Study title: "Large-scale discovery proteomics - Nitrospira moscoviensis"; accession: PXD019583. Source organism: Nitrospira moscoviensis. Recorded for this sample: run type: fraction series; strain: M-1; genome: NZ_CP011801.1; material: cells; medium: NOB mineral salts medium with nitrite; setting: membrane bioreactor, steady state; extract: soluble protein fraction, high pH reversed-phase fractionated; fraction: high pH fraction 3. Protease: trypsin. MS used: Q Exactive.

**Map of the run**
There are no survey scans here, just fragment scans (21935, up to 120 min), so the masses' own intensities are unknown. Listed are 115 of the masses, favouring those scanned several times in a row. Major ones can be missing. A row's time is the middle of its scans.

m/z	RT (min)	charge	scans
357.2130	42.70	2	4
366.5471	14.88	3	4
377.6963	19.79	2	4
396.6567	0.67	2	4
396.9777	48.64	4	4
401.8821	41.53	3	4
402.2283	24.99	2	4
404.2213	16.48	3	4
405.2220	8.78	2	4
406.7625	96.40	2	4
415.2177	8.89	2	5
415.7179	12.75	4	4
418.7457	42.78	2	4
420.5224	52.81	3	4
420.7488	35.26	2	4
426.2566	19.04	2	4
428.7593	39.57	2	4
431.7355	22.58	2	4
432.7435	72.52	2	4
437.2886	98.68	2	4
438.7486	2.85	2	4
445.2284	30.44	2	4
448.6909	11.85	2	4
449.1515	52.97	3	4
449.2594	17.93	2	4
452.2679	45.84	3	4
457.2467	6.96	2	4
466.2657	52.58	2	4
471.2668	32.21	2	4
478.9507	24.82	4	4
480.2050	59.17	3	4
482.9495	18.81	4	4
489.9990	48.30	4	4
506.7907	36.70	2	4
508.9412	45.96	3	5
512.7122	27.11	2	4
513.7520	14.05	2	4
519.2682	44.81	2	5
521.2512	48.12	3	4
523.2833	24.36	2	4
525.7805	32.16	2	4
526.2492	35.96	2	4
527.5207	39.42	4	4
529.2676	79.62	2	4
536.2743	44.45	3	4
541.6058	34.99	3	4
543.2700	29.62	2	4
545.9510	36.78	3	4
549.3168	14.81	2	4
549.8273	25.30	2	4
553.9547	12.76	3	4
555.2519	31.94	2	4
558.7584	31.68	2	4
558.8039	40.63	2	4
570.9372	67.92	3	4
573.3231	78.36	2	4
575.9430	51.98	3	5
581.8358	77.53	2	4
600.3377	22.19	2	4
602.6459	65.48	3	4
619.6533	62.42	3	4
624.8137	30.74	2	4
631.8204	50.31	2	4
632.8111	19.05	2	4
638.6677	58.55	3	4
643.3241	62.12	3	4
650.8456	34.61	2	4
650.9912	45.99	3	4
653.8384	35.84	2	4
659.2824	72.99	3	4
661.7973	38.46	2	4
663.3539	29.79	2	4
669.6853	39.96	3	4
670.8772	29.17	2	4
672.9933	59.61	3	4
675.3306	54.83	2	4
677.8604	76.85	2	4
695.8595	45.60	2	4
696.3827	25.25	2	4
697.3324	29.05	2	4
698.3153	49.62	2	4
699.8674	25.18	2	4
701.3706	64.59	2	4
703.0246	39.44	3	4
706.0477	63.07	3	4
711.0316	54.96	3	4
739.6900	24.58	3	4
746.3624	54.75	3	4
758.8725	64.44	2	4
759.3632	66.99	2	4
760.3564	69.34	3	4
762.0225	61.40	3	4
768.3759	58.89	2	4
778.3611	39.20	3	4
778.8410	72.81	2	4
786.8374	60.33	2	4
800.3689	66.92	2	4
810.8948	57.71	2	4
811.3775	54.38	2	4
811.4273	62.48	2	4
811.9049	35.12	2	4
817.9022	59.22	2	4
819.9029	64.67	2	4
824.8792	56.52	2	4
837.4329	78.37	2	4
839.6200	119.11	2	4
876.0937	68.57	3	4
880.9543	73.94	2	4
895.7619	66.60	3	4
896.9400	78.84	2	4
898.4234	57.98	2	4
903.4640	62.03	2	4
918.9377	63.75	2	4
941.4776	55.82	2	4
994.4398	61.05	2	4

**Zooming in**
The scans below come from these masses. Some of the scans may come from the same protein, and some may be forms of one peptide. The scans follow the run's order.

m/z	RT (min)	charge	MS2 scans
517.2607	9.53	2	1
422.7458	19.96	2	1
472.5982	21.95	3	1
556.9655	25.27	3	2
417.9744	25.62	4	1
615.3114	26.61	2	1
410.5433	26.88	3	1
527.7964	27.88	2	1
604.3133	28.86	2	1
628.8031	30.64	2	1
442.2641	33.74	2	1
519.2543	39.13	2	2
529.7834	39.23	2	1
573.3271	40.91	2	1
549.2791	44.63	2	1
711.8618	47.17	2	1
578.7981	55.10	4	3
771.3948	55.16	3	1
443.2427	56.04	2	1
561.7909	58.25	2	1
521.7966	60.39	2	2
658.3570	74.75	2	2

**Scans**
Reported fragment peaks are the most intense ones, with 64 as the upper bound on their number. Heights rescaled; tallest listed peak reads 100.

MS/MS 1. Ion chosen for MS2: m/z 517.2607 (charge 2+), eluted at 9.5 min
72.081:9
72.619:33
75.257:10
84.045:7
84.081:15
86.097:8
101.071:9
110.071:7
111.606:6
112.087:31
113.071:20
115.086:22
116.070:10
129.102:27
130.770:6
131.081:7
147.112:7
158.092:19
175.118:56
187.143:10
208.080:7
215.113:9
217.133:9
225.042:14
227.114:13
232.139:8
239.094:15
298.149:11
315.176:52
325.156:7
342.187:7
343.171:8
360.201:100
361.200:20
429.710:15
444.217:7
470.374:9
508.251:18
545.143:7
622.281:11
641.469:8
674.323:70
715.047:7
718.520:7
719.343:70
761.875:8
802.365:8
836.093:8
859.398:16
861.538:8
Matched peaks: [(84.05, "imm(Q-NH3)"), (101.07, "imm(Q)"), (112.09, "imm(R-NH3)"), (131.08, "a2"), (158.09, "y1-NH3"), (175.12, "y1"), (215.11, "y2-NH3"), (232.14, "y2"), (298.15, "b3-NH3"), (315.18, "b3"), (342.19, "y3-H2O"), (343.17, "y3-NH3"), (360.20, "y3"), (429.71, "y7-NH3^2"), (508.25, "precursor-H2O^2"), (674.32, "b6"), (719.34, "y6"), (859.40, "b8")]
Possible sequences:
- ASRPFDQGR	0.98
Source protein: 3-oxoacyl-[acyl-carrier-protein] synthase 2 (fabF, A0A0K2GCE9)

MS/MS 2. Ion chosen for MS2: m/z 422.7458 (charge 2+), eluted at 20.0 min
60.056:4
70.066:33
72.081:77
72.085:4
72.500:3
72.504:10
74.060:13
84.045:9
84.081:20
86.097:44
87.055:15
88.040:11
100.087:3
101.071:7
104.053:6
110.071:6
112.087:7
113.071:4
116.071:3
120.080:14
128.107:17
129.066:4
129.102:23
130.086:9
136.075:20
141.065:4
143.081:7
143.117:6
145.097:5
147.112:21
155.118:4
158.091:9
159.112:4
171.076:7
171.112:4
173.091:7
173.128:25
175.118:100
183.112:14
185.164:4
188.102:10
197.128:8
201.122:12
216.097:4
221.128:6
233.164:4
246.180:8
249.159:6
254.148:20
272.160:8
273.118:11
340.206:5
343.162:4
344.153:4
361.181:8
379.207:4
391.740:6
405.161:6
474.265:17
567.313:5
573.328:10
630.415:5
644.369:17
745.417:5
Matched peaks: [(72.08, "imm(V)"), (74.06, "imm(T)"), (86.10, "imm(L/I)"), (88.04, "imm(D)"), (112.09, "imm(R-NH3)"), (143.12, "int(AV-CO)"), (145.10, "int(TA-CO)"), (158.09, "y1-NH3"), (171.11, "int(AV)"), (173.09, "int(TA)"), (173.13, "a2"), (175.12, "y1"), (183.11, "b2-H2O"), (201.12, "b2"), (254.15, "b3-H2O"), (272.16, "b3"), (273.12, "y2-NH3"), (344.15, "y3-NH3"), (361.18, "y3"), (474.27, "y4"), (573.33, "y5"), (644.37, "y6"), (745.42, "y7")]
Possible sequences:
- VTAVLADR	0.99
Source protein: threonine-phosphate decarboxylase (cobD, A0A0K2GBD4)

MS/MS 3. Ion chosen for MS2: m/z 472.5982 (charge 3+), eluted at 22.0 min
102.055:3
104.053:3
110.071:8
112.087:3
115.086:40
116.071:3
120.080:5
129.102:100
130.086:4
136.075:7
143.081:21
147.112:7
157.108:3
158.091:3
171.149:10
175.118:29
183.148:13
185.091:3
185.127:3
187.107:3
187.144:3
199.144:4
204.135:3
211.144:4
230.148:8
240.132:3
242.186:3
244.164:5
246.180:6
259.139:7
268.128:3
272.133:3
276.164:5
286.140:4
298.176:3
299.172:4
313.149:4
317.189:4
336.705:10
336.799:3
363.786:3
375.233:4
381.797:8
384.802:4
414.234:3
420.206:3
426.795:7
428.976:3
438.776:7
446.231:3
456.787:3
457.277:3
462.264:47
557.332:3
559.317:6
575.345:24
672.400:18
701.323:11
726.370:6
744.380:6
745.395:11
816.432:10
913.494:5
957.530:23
Matched peaks: [(112.09, "imm(R-NH3)"), (115.09, "a2"), (143.08, "b2"), (157.11, "y1-H2O"), (158.09, "y1-NH3"), (175.12, "y1"), (183.15, "int(PL-CO)"), (185.09, "int(PS)"), (187.11, "int(SV)"), (211.14, "int(PL)"), (230.15, "int(TK)"), (259.14, "y2-NH3"), (268.13, "int(PST-H2O)"), (276.16, "y2"), (286.14, "int(PST)"), (298.18, "int(PLS)"), (313.15, "b4-H2O"), (336.71, "y6^2"), (375.23, "y3"), (414.23, "int(STKP)"), (462.26, "y4"), (557.33, "y5-H2O"), (575.35, "y5"), (672.40, "y6"), (726.37, "b8-H2O"), (744.38, "b8"), (957.53, "y9")]
Possible sequences:
- AASTKPSTPLSVTR	0.99
Source protein: Putative RNA polymerase-binding protein DksA (NITMOv2_0208, A0A0K2G7Q6)

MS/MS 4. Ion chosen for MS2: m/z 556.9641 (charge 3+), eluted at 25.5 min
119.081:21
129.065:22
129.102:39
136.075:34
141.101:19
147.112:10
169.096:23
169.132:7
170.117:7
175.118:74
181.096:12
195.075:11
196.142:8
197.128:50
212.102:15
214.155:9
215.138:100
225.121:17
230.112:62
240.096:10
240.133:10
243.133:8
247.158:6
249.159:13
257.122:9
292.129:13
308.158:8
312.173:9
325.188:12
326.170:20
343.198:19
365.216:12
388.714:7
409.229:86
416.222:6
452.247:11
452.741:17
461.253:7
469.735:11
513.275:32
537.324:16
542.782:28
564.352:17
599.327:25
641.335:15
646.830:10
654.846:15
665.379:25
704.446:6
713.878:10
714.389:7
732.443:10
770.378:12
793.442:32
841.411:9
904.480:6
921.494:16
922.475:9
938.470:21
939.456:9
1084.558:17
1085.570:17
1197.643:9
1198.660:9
Matched peaks: [(136.08, "imm(Y)"), (175.12, "y1"), (212.10, "int(TQ-H2O)"), (215.14, "a2"), (225.12, "b2-H2O"), (230.11, "int(TQ)"), (243.13, "b2"), (257.12, "int(QQ)"), (292.13, "int(YQ)"), (312.17, "y2"), (325.19, "int(ITQ-H2O)"), (326.17, "b3-H2O"), (343.20, "int(ITQ)"), (388.71, "y6-NH3^2"), (409.23, "y3"), (452.74, "y7-NH3^2"), (461.25, "y7^2"), (537.32, "y4"), (542.78, "y8^2"), (599.33, "y9^2"), (654.85, "y10-NH3^2"), (665.38, "y5"), (713.88, "y11^2"), (793.44, "y6"), (904.48, "y7-NH3"), (921.49, "y7"), (1084.56, "y8"), (1085.57, "y8 M+1"), (1197.64, "y9")]
Possible sequences:
- EITQLYQQQKPHR	0.99
Source protein: 3-oxoacyl-[acyl-carrier-protein] synthase 2 (fabF, A0A0K2GCE9)
Likely also present: KAPVPAPAPAEQPSGPR (3+), giving y4 416.22, y5 513.28, b6 564.35, y6 641.34, y7 770.38, y8 841.41, y9 938.47

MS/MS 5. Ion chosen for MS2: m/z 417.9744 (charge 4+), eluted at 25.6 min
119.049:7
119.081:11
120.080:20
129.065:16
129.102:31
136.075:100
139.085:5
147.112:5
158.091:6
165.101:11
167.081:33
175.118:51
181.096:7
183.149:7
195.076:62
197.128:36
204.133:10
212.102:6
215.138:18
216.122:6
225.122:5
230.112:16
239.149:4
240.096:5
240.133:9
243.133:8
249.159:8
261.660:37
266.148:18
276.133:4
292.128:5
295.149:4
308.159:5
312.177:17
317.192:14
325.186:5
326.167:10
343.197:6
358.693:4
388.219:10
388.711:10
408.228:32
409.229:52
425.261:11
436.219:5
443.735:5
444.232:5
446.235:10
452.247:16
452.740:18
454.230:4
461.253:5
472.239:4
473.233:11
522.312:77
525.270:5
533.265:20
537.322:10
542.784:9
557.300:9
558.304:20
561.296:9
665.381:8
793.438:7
Same neutral mass as scan 4, at another charge and at about the same time. Recurring here: that scan's y1, y2, y3, y4, y5, y6, y7^2 and y8^2.
Matched peaks: [(136.08, "imm(Y)"), (158.09, "y1-NH3"), (175.12, "y1"), (215.14, "a2"), (225.12, "b2-H2O"), (243.13, "b2"), (295.15, "y2-NH3"), (312.18, "y2"), (325.19, "int(ITQ-H2O)"), (326.17, "b3-H2O"), (343.20, "int(ITQ)"), (388.71, "y6-NH3^2"), (409.23, "y3"), (452.74, "y7-NH3^2"), (454.23, "b4-H2O"), (461.25, "y7^2"), (472.24, "b4"), (537.32, "y4"), (542.78, "y8^2"), (665.38, "y5"), (793.44, "y6")]
Possible sequences:
- EITQLYQQQKPHR	0.99
Source protein: 3-oxoacyl-[acyl-carrier-protein] synthase 2 (fabF, A0A0K2GCE9)

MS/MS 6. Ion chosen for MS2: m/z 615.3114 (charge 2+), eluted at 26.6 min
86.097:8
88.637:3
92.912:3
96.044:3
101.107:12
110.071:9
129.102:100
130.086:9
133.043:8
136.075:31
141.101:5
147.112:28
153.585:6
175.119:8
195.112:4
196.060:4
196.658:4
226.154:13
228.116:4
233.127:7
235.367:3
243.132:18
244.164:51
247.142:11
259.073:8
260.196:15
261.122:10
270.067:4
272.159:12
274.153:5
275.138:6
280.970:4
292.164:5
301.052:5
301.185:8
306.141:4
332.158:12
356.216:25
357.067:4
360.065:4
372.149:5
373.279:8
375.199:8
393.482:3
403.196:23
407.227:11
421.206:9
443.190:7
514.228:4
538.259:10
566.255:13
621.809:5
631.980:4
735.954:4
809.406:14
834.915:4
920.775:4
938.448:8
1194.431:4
Matched peaks: [(101.11, "a1"), (129.10, "y1-H2O"), (130.09, "y1-NH3"), (136.08, "imm(Y)"), (147.11, "y1"), (226.15, "y2-H2O"), (244.16, "y2"), (274.15, "b2-H2O"), (275.14, "b2-NH3"), (292.16, "b2"), (306.14, "int(YAA)"), (332.16, "b5-H2O^2"), (403.20, "b3-H2O"), (407.23, "y3"), (421.21, "b3"), (566.26, "int(PYAAY)"), (938.45, "y8")]
Possible sequences:
- KYEPYAAYPK	0.99
Source protein: NADH-quinone oxidoreductase subunit D (nuoD, A0A0K2G6W7)

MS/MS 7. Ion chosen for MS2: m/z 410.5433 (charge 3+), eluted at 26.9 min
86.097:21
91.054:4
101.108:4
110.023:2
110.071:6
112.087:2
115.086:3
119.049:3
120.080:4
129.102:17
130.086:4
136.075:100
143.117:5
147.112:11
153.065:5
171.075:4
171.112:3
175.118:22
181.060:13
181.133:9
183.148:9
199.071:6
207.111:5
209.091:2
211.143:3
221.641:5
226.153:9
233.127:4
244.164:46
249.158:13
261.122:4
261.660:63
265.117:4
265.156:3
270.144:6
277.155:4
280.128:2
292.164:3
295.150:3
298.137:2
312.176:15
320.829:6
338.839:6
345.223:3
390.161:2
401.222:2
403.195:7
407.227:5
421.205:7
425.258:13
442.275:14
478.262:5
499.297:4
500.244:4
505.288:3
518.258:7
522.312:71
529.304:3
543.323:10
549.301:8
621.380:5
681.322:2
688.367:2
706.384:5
The same neutral mass as scan 6, in a different charge state and at about the same time. Shared peaks include that scan's b2, b3, y1, y2 and y3.
Matched peaks: [(101.11, "a1"), (129.10, "y1-H2O"), (130.09, "y1-NH3"), (136.08, "imm(Y)"), (147.11, "y1"), (226.15, "y2-H2O"), (244.16, "y2"), (292.16, "b2"), (390.16, "int(YEP)"), (403.20, "b3-H2O"), (407.23, "y3"), (421.21, "b3"), (478.26, "y4"), (500.24, "b4-H2O"), (518.26, "b4"), (549.30, "y5"), (681.32, "b5")]
Possible sequences:
- KYEPYAAYPK	0.99
Source protein: NADH-quinone oxidoreductase subunit D (nuoD, A0A0K2G6W7)

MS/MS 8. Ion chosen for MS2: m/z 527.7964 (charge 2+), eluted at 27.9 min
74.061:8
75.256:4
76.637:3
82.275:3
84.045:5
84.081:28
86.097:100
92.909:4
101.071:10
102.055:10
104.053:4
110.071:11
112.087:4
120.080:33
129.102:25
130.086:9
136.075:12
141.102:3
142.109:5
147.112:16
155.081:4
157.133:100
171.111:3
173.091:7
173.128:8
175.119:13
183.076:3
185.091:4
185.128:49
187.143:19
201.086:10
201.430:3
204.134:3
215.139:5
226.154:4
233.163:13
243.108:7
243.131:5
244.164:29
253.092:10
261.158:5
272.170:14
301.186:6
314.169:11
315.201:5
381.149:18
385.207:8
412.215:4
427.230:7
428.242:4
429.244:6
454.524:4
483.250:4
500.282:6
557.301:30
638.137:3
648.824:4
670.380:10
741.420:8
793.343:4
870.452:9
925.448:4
Matched peaks: [(84.05, "imm(E-H2O)"), (84.08, "imm(K-NH3)"), (86.10, "imm(L/I)"), (102.06, "imm(E)"), (129.10, "y1-H2O"), (130.09, "y1-NH3"), (147.11, "y1"), (157.13, "a2"), (171.11, "int(IG)"), (173.09, "int(EA-CO)"), (183.08, "int(EA-H2O)"), (185.13, "b2"), (201.09, "int(EA)"), (215.14, "int(IE-CO)"), (226.15, "y2-H2O"), (243.11, "int(GAN)"), (243.13, "int(IE)"), (244.16, "y2"), (314.17, "b3"), (315.20, "y3"), (385.21, "b4"), (412.22, "y4-NH3"), (429.24, "y4"), (483.25, "y5-NH3"), (500.28, "y5"), (557.30, "y6"), (670.38, "y7"), (741.42, "y8")]
Possible sequences:
- AIEAIGANAPK	0.99
Source protein: threonine-phosphate decarboxylase (cobD, A0A0K2GBD4)

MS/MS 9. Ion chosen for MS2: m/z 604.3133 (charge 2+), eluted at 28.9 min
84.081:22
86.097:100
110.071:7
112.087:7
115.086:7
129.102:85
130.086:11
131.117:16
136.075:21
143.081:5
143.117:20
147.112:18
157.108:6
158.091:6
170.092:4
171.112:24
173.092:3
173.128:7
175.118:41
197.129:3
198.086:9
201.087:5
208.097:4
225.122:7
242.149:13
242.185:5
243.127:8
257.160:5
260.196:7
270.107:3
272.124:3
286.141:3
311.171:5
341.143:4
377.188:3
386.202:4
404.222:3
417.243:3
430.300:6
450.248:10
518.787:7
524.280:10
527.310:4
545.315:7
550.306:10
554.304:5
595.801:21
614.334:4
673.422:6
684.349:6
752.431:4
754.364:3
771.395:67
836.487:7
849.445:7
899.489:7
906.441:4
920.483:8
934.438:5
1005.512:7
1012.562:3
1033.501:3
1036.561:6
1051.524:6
Matched peaks: [(112.09, "imm(R-NH3)"), (136.08, "imm(Y)"), (157.11, "y1-H2O"), (158.09, "y1-NH3"), (175.12, "y1"), (257.16, "y2-NH3"), (377.19, "b7-H2O^2"), (386.20, "b7^2"), (524.28, "y4"), (595.80, "precursor-NH3^2"), (684.35, "b6"), (754.36, "b7-NH3"), (771.40, "b7"), (849.45, "y7"), (920.48, "y8"), (934.44, "b8"), (1005.51, "a9"), (1033.50, "b9"), (1051.52, "y9")]
Possible sequences:
- RMAPVESYVR	0.99
Source protein: 2-oxoglutarate:ferredoxin oxidoreductase, gamma subunit (forC, A0A0K2G856)
Likely also present: VAAEYKDGILK (2+), giving y1 147.11, b2 171.11, b3 242.15, y2 260.20, y4 430.30, y6 673.42, y7 836.49, y9 1036.56

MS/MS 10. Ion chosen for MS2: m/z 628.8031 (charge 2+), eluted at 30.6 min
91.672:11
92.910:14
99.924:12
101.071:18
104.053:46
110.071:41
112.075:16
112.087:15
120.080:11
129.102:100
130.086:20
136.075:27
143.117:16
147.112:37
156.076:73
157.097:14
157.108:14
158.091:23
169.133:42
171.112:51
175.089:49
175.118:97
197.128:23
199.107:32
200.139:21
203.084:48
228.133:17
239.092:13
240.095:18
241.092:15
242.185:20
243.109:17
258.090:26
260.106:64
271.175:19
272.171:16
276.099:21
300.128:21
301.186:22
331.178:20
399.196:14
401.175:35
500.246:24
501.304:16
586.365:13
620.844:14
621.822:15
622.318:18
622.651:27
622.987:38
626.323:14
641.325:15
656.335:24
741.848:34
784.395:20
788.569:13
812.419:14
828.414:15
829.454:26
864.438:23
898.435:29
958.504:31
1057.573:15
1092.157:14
Matched peaks: [(101.07, "imm(Q)"), (104.05, "imm(M)"), (110.07, "imm(H)"), (156.08, "y1"), (175.09, "a2"), (203.08, "b2"), (228.13, "int(AGV)"), (243.11, "y2"), (260.11, "b3"), (300.13, "y3"), (401.18, "y4"), (500.25, "y5"), (656.34, "y7"), (784.40, "y8"), (898.44, "y10")]
Possible sequences:
- MAGVGGQGVVTGSH	0.99
Source protein: 2-oxoglutarate:ferredoxin oxidoreductase, gamma subunit (forC, A0A0K2G856)

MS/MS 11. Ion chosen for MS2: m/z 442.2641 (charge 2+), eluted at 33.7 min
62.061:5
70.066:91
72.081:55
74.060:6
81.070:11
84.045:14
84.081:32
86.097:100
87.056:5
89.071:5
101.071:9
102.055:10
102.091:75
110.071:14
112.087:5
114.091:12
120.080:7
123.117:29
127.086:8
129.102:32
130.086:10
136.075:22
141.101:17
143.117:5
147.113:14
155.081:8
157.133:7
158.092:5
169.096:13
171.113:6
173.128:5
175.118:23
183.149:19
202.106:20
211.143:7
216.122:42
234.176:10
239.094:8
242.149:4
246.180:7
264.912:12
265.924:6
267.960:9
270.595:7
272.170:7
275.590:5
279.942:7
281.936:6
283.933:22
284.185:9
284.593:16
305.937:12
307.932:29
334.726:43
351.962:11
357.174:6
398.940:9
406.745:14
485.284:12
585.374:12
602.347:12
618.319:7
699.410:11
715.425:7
Matched peaks: [(70.07, "imm(P)"), (72.08, "imm(V)"), (84.05, "imm(Q-NH3)"), (84.08, "imm(K-NH3)"), (86.10, "imm(L/I)"), (101.07, "imm(Q)"), (129.10, "y1-H2O"), (130.09, "y1-NH3"), (141.10, "a2"), (147.11, "y1"), (169.10, "b2"), (246.18, "y2"), (357.17, "int(DIQ)"), (406.75, "y7^2"), (602.35, "y5"), (715.43, "y6")]
Possible sequences:
- APIDIQVK	0.98
Source protein: RND-type permease AcrB (acrB, A0A0K2GAM3)

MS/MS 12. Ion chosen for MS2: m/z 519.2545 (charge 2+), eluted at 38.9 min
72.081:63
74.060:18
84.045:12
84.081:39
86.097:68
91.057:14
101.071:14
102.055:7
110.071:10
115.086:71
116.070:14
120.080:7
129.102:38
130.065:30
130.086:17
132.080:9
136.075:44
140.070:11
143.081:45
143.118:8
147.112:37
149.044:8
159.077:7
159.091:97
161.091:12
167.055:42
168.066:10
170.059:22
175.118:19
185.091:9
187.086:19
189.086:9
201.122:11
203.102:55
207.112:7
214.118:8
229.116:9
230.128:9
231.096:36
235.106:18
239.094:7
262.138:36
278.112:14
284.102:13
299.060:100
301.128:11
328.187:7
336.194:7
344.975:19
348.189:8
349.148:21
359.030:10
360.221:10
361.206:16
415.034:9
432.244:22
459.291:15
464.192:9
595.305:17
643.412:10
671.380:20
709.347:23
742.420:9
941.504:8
Matched peaks: [(72.08, "imm(V)"), (84.08, "imm(K-NH3)"), (115.09, "a2"), (129.10, "y1-H2O"), (130.09, "y1-NH3"), (136.08, "imm(Y)"), (143.08, "b2"), (147.11, "y1"), (159.09, "imm(W)"), (262.14, "y2"), (349.15, "int(NYA)"), (361.21, "y3"), (432.24, "y4"), (464.19, "int(WNY)"), (595.31, "y5"), (709.35, "y6")]
Possible sequences:
- AAWNYAVDK	0.99
Source protein: 2-oxoglutarate:ferredoxin oxidoreductase, gamma subunit (forC, A0A0K2G856)

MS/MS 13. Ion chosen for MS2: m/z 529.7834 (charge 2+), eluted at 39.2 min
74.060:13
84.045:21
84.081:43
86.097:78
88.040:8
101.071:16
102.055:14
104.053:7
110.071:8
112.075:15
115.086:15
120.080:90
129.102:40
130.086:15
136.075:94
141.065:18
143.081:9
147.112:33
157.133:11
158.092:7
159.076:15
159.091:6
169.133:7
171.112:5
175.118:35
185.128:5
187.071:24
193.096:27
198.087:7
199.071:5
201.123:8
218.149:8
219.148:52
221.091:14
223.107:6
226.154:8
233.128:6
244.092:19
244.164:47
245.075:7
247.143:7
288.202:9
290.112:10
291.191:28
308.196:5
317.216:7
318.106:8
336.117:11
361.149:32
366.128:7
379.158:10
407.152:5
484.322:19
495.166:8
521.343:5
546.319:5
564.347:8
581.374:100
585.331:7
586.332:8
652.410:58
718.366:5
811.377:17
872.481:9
Matched peaks: [(86.10, "imm(L/I)"), (88.04, "imm(D)"), (136.08, "imm(Y)"), (158.09, "y1-NH3"), (159.08, "a2"), (175.12, "y1"), (187.07, "b2"), (244.09, "b3"), (291.19, "y5^2"), (308.20, "int(PPL)"), (336.12, "int(DGY)"), (379.16, "a4"), (407.15, "b4"), (484.32, "y4"), (564.35, "y5-NH3"), (581.37, "y5"), (652.41, "y6")]
Possible sequences:
- ADGYAPPLVR	0.99
Source protein: threonine-phosphate decarboxylase (cobD, A0A0K2GBD4)

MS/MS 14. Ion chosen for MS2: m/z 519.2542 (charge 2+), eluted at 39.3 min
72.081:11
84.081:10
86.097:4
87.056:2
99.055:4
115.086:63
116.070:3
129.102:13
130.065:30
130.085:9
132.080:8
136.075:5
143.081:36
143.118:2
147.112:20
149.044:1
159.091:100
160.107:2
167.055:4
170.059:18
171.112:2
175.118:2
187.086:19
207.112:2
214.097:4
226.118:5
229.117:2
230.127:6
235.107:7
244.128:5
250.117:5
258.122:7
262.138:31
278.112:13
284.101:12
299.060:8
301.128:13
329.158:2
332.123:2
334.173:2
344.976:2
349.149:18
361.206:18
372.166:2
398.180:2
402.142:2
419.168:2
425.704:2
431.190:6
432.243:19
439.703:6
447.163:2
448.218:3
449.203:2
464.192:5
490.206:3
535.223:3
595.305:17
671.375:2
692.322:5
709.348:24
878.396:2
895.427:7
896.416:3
Same precursor as scan 12 and at about the same time. Recurring here: scan 12's b2, y1, y2, y3, y4, y5 and y6.
Matched peaks: [(72.08, "imm(V)"), (84.08, "imm(K-NH3)"), (87.06, "imm(N)"), (115.09, "a2"), (129.10, "y1-H2O"), (130.09, "y1-NH3"), (136.08, "imm(Y)"), (143.08, "b2"), (143.12, "int(AV-CO)"), (147.11, "y1"), (159.09, "imm(W)"), (171.11, "int(AV)"), (207.11, "int(YA-CO)"), (230.13, "int(AW-CO)"), (235.11, "int(YA)"), (244.13, "y2-H2O"), (250.12, "int(NY-CO)"), (258.12, "int(AW)"), (262.14, "y2"), (278.11, "int(NY)"), (301.13, "int(WN)"), (329.16, "b3"), (334.17, "int(YAV)"), (349.15, "int(NYA)"), (361.21, "y3"), (372.17, "int(AWN)"), (432.24, "y4"), (439.70, "y7-NH3^2"), (448.22, "y7^2"), (449.20, "int(YAVD)"), (464.19, "int(WNY)"), (535.22, "int(AWNY)"), (595.31, "y5"), (692.32, "y6-NH3"), (709.35, "y6"), (878.40, "y7-NH3"), (895.43, "y7")]
Possible sequences:
- AAWNYAVDK	0.99
Source protein: 2-oxoglutarate:ferredoxin oxidoreductase, gamma subunit (forC, A0A0K2G856)

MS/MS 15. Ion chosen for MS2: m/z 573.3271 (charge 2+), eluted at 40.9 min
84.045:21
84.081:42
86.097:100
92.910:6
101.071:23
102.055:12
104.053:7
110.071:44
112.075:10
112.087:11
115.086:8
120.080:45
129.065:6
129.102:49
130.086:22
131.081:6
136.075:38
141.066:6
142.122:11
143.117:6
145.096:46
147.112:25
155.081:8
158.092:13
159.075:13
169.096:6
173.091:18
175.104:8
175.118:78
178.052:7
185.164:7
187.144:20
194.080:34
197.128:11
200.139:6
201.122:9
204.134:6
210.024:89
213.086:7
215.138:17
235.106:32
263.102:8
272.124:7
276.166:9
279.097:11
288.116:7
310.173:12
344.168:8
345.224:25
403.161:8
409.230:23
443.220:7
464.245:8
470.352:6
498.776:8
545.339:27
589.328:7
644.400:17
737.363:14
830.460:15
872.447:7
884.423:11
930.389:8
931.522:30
Matched peaks: [(84.05, "imm(E-H2O)"), (86.10, "imm(L/I)"), (102.06, "imm(E)"), (112.09, "imm(R-NH3)"), (158.09, "y1-NH3"), (175.12, "y1"), (187.14, "a2"), (197.13, "b2-H2O"), (215.14, "b2"), (288.12, "int(TGE)"), (545.34, "y5"), (644.40, "y6"), (830.46, "y8"), (931.52, "y9")]
Possible sequences:
- LTTGEVGTVIR	0.99
Source protein: HD-GYP domain-containing protein (NITMOv2_1853, A0A0K2GBE7)

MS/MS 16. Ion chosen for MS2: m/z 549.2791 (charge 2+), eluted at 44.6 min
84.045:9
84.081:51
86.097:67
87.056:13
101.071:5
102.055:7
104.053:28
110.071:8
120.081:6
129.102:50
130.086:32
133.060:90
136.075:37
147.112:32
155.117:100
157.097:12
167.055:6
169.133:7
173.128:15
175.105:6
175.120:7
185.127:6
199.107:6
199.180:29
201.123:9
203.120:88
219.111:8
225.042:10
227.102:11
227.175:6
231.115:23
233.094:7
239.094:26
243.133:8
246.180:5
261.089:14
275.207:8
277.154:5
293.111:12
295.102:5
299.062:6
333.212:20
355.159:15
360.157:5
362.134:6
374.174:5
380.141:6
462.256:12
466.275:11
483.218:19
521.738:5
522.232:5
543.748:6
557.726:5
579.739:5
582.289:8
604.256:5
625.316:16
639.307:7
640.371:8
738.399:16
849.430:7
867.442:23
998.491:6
Matched peaks: [(84.05, "imm(E-H2O)"), (84.08, "imm(K-NH3)"), (86.10, "imm(L/I)"), (102.06, "imm(E)"), (104.05, "imm(M)"), (129.10, "y1-H2O"), (130.09, "y1-NH3"), (136.08, "imm(Y)"), (147.11, "y1"), (203.12, "a2"), (231.12, "b2"), (246.18, "y2"), (333.21, "y3"), (360.16, "b3"), (362.13, "int(YES-H2O)"), (374.17, "int(MEL)"), (380.14, "int(YES)"), (462.26, "y4"), (625.32, "y5"), (738.40, "y6"), (849.43, "y7-H2O"), (867.44, "y7"), (998.49, "y8")]
Possible sequences:
- VMELYESVK	0.99
Source protein: NADH-quinone oxidoreductase subunit D (nuoD, A0A0K2G6W7)

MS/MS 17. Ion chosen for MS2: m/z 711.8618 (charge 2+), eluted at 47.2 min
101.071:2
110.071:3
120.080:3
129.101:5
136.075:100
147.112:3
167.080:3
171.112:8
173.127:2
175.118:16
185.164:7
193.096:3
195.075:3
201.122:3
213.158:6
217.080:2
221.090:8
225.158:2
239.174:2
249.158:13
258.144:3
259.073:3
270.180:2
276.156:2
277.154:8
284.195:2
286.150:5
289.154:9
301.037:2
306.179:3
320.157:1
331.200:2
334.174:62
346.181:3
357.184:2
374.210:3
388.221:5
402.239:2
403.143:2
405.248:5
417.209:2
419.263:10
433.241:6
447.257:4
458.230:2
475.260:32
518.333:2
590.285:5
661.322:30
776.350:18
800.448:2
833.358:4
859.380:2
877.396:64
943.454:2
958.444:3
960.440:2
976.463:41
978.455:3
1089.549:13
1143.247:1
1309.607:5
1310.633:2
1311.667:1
Matched peaks: [(101.07, "imm(Q)"), (136.08, "imm(Y)"), (171.11, "b2"), (173.13, "int(VT-CO)"), (175.12, "y1"), (185.16, "int(LV-CO)"), (193.10, "int(GY-CO)"), (201.12, "int(VT)"), (213.16, "int(LV)"), (217.08, "int(TD)"), (221.09, "int(GY)"), (249.16, "int(YL-CO)"), (277.15, "int(YL)"), (286.15, "y2-NH3"), (306.18, "a3"), (334.17, "b3"), (357.18, "y3-NH3"), (374.21, "y3"), (403.14, "int(TDAD)"), (419.26, "a4"), (433.24, "int(GYLV)"), (447.26, "b4"), (458.23, "y4-NH3"), (475.26, "y4"), (590.29, "y5"), (661.32, "y6"), (776.35, "y7"), (859.38, "y8-H2O"), (877.40, "y8"), (976.46, "y9"), (1089.55, "y10")]
Possible sequences:
- IGYLVTDADTAQR	0.99
Source protein: threonine-phosphate decarboxylase (cobD, A0A0K2GBD4)

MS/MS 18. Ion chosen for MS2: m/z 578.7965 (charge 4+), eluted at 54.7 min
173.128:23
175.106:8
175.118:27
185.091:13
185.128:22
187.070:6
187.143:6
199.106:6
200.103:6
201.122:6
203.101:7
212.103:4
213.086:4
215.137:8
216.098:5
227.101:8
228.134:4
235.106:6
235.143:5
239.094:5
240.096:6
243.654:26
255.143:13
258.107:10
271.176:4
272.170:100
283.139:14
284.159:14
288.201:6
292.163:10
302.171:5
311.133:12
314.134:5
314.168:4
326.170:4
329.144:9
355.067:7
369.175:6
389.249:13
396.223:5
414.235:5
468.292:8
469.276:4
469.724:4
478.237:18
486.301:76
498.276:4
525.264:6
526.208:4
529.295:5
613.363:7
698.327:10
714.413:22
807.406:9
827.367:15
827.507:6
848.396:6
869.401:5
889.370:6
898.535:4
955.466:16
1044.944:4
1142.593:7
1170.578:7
Matched peaks: [(175.11, "a2"), (175.12, "y1"), (185.09, "b2-H2O"), (203.10, "b2"), (235.14, "y4-NH3^2"), (243.65, "y4^2"), (271.18, "y2-NH3"), (284.16, "b3-H2O"), (288.20, "y2"), (302.17, "b3"), (314.13, "int(PES)"), (389.25, "y3"), (468.29, "y4-H2O"), (469.28, "y4-NH3"), (486.30, "y4"), (848.40, "b15-H2O^2"), (1142.59, "y10"), (1170.58, "b10")]
Possible sequences:
- TTVYKVDPEHPESETLPTLR	0.90
Source protein: NADH-quinone oxidoreductase subunit D (nuoD, A0A0K2G6W7)
Likely also present: EGAAITILDPR (2+), giving b2 187.07, b3 258.11, y2 272.17, b4 329.14, y5 613.36, y6 714.41, y8 898.54

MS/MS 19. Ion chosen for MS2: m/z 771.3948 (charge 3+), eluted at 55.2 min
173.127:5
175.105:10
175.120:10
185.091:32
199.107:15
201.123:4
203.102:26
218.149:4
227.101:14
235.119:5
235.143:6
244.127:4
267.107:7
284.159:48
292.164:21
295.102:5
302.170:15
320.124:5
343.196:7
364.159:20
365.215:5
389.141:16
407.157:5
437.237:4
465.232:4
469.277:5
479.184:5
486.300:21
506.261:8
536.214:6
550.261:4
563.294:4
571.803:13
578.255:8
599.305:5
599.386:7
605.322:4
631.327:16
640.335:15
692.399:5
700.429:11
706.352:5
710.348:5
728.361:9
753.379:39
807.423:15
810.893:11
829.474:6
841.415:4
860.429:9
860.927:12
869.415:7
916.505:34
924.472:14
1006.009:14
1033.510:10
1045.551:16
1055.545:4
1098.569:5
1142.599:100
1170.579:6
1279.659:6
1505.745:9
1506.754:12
Same neutral mass as scan 18, at another charge and at about the same time. Recurring here: that scan's b2, b3, b10, y1, y4 and y10.
Matched peaks: [(173.13, "int(TV-CO)"), (175.11, "a2"), (175.12, "y1"), (185.09, "b2-H2O"), (199.11, "int(PT)"), (201.12, "int(TV)"), (203.10, "b2"), (227.10, "int(PE)"), (235.12, "int(HP)"), (235.14, "y4-NH3^2"), (267.11, "int(EH)"), (284.16, "b3-H2O"), (292.16, "int(YK)"), (302.17, "b3"), (343.20, "int(KVD)"), (364.16, "int(PEH)"), (437.24, "a4"), (465.23, "b4"), (469.28, "y4-NH3"), (479.18, "int(DPEH)"), (486.30, "y4"), (506.26, "int(YKVD)"), (563.29, "y10-NH3^2"), (571.80, "y10^2"), (599.39, "y5"), (631.33, "y11-H2O^2"), (640.34, "y11^2"), (692.40, "b6"), (700.43, "y6"), (753.38, "y13^2"), (807.42, "b7"), (810.89, "y14^2"), (829.47, "y7"), (860.43, "y15^2"), (860.93, "y15^2 M+1"), (916.51, "y8"), (924.47, "y16^2"), (1006.01, "y17^2"), (1033.51, "b9"), (1045.55, "y9"), (1055.55, "y18^2"), (1142.60, "y10"), (1170.58, "b10"), (1279.66, "y11"), (1505.75, "y13"), (1506.75, "y13 M+1")]
Possible sequences:
- TTVYKVDPEHPESETLPTLR	0.99
Source protein: NADH-quinone oxidoreductase subunit D (nuoD, A0A0K2G6W7)

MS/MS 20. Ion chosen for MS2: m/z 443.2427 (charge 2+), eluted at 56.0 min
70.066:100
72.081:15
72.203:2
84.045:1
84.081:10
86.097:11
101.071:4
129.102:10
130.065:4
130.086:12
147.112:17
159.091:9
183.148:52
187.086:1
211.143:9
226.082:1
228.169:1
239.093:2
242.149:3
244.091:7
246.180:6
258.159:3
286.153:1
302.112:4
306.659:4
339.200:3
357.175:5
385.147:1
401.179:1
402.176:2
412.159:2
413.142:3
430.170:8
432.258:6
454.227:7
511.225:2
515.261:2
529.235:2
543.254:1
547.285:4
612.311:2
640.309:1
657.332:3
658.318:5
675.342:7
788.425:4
Matched peaks: no ion series assigned
Possible sequences: unassigned

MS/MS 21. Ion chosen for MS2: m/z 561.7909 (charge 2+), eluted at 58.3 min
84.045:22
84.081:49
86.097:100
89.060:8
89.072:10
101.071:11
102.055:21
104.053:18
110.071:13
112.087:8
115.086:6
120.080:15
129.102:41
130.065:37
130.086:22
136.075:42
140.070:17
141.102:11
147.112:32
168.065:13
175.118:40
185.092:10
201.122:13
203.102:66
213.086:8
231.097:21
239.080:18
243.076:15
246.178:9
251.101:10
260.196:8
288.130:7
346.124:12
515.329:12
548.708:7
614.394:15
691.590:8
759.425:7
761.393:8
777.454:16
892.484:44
Matched peaks: [(84.05, "imm(E-H2O)"), (86.10, "imm(L/I)"), (102.06, "imm(E)"), (112.09, "imm(R-NH3)"), (136.08, "imm(Y)"), (175.12, "y1"), (203.10, "a2"), (213.09, "b2-H2O"), (231.10, "b2"), (346.12, "b3"), (515.33, "y4"), (614.39, "y5"), (777.45, "y6"), (892.48, "y7")]
Possible sequences:
- TEDYVNLLR	0.99
Source protein: RND-type permease AcrB (acrB, A0A0K2GAM3)

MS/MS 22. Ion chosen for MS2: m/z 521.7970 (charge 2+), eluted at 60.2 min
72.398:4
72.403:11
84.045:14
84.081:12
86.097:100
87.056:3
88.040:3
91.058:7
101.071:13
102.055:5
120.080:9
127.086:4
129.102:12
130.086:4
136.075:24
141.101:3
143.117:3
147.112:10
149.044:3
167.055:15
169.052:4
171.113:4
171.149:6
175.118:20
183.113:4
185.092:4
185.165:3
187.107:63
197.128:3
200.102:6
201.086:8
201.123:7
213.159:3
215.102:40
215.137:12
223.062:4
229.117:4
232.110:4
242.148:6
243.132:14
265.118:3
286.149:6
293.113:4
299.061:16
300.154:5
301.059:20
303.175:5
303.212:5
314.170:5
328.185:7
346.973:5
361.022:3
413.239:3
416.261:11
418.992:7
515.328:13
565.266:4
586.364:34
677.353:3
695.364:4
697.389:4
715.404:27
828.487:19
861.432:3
Matched peaks: [(84.05, "imm(E-H2O)"), (86.10, "imm(L/I)"), (88.04, "a1"), (101.07, "imm(Q)"), (102.06, "imm(E)"), (143.12, "int(AV-CO)"), (171.11, "int(AV)"), (175.12, "y1"), (185.17, "int(VL-CO)"), (187.11, "a2"), (201.09, "int(EA)"), (213.16, "int(VL)"), (215.10, "b2"), (215.14, "int(LE-CO)"), (242.15, "int(IQ)"), (243.13, "int(LE)"), (286.15, "y2-NH3"), (300.15, "int(EAV)"), (303.18, "y2"), (314.17, "int(LEA)"), (328.19, "b3"), (413.24, "int(VLEA)"), (416.26, "y3"), (515.33, "y4"), (586.36, "y5"), (697.39, "y6-H2O"), (715.40, "y6"), (828.49, "y7")]
Possible sequences:
- DVLEAVIQR	0.99
Source protein: HD-GYP domain-containing protein (NITMOv2_1853, A0A0K2GBE7)

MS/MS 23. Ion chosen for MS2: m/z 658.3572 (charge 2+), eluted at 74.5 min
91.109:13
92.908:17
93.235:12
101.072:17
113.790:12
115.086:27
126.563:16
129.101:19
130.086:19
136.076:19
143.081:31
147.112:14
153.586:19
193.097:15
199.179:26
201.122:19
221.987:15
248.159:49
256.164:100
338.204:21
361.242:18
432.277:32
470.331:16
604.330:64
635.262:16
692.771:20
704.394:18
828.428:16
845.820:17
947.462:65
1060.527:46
Matched peaks: [(115.09, "a2"), (129.10, "y1-H2O"), (130.09, "y1-NH3"), (143.08, "b2"), (147.11, "y1"), (248.16, "y2"), (256.16, "b3"), (361.24, "y3"), (432.28, "y4"), (604.33, "y6"), (947.46, "y9")]
Possible sequences:
- AAILDEVGDALTK	0.99
Source protein: Putative RNA polymerase-binding protein DksA (NITMOv2_0208, A0A0K2G7Q6)

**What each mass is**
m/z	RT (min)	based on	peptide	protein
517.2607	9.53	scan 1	ASRPFDQGR	fabF
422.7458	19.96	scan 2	VTAVLADR	cobD
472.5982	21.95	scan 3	AASTKPSTPLSVTR	Putative RNA polymerase-binding protein DksA (A0A0K2G7Q6)
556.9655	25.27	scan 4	EITQLYQQQKPHR	fabF
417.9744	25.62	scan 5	EITQLYQQQKPHR	fabF
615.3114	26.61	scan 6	KYEPYAAYPK	nuoD
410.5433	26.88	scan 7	KYEPYAAYPK	nuoD
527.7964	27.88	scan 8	AIEAIGANAPK	cobD
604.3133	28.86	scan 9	RMAPVESYVR	forC
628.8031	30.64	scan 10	MAGVGGQGVVTGSH	forC
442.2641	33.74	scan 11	APIDIQVK	acrB
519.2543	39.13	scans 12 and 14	AAWNYAVDK	forC
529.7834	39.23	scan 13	ADGYAPPLVR	cobD
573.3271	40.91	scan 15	LTTGEVGTVIR	HD-GYP domain-containing protein (A0A0K2GBE7)
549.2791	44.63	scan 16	VMELYESVK	nuoD
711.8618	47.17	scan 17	IGYLVTDADTAQR	cobD
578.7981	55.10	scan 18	TTVYKVDPEHPESETLPTLR	nuoD
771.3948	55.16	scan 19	TTVYKVDPEHPESETLPTLR	nuoD
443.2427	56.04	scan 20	unlabelled	-
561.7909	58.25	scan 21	TEDYVNLLR	acrB
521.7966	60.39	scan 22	DVLEAVIQR	HD-GYP domain-containing protein (A0A0K2GBE7)
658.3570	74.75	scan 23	AAILDEVGDALTK	Putative RNA polymerase-binding protein DksA (A0A0K2G7Q6)

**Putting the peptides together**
- Scans 1, 4 and 5: 2 peptides of 3-oxoacyl-[acyl-carrier-protein] synthase 2 (fabF, A0A0K2GCE9). These scans cover residues 120-132 and 223-231 of its 418 residues.
- Scans 2, 8, 13 and 17: 4 peptides of threonine-phosphate decarboxylase (cobD, A0A0K2GBD4). These scans cover residues 124-152 and 236-248 of its 372 residues.
- Scans 3 and 23: 2 peptides of Putative RNA polymerase-binding protein DksA (NITMOv2_0208, A0A0K2G7Q6). These scans cover residues 12-25 and 50-62 of its 150 residues.
- Scans 6, 7, 16, 18 and 19: 3 peptides of NADH-quinone oxidoreductase subunit D (nuoD, A0A0K2G6W7). These scans cover residues 8-27, 255-264 and 285-293 of its 414 residues.
- Scans 9, 10, 12 and 14: 3 peptides of 2-oxoglutarate:ferredoxin oxidoreductase, gamma subunit (forC, A0A0K2G856). These scans cover residues 9-22, 46-55 and 211-219 of its 239 residues.
- Scans 11 and 21: 2 peptides of RND-type permease AcrB (acrB, A0A0K2GAM3). These scans cover residues 634-642 and 672-679 of its 1089 residues.
- Scans 15 and 22: 2 peptides of HD-GYP domain-containing protein (NITMOv2_1853, A0A0K2GBE7). These scans cover residues 232-242 and 541-549 of its 693 residues.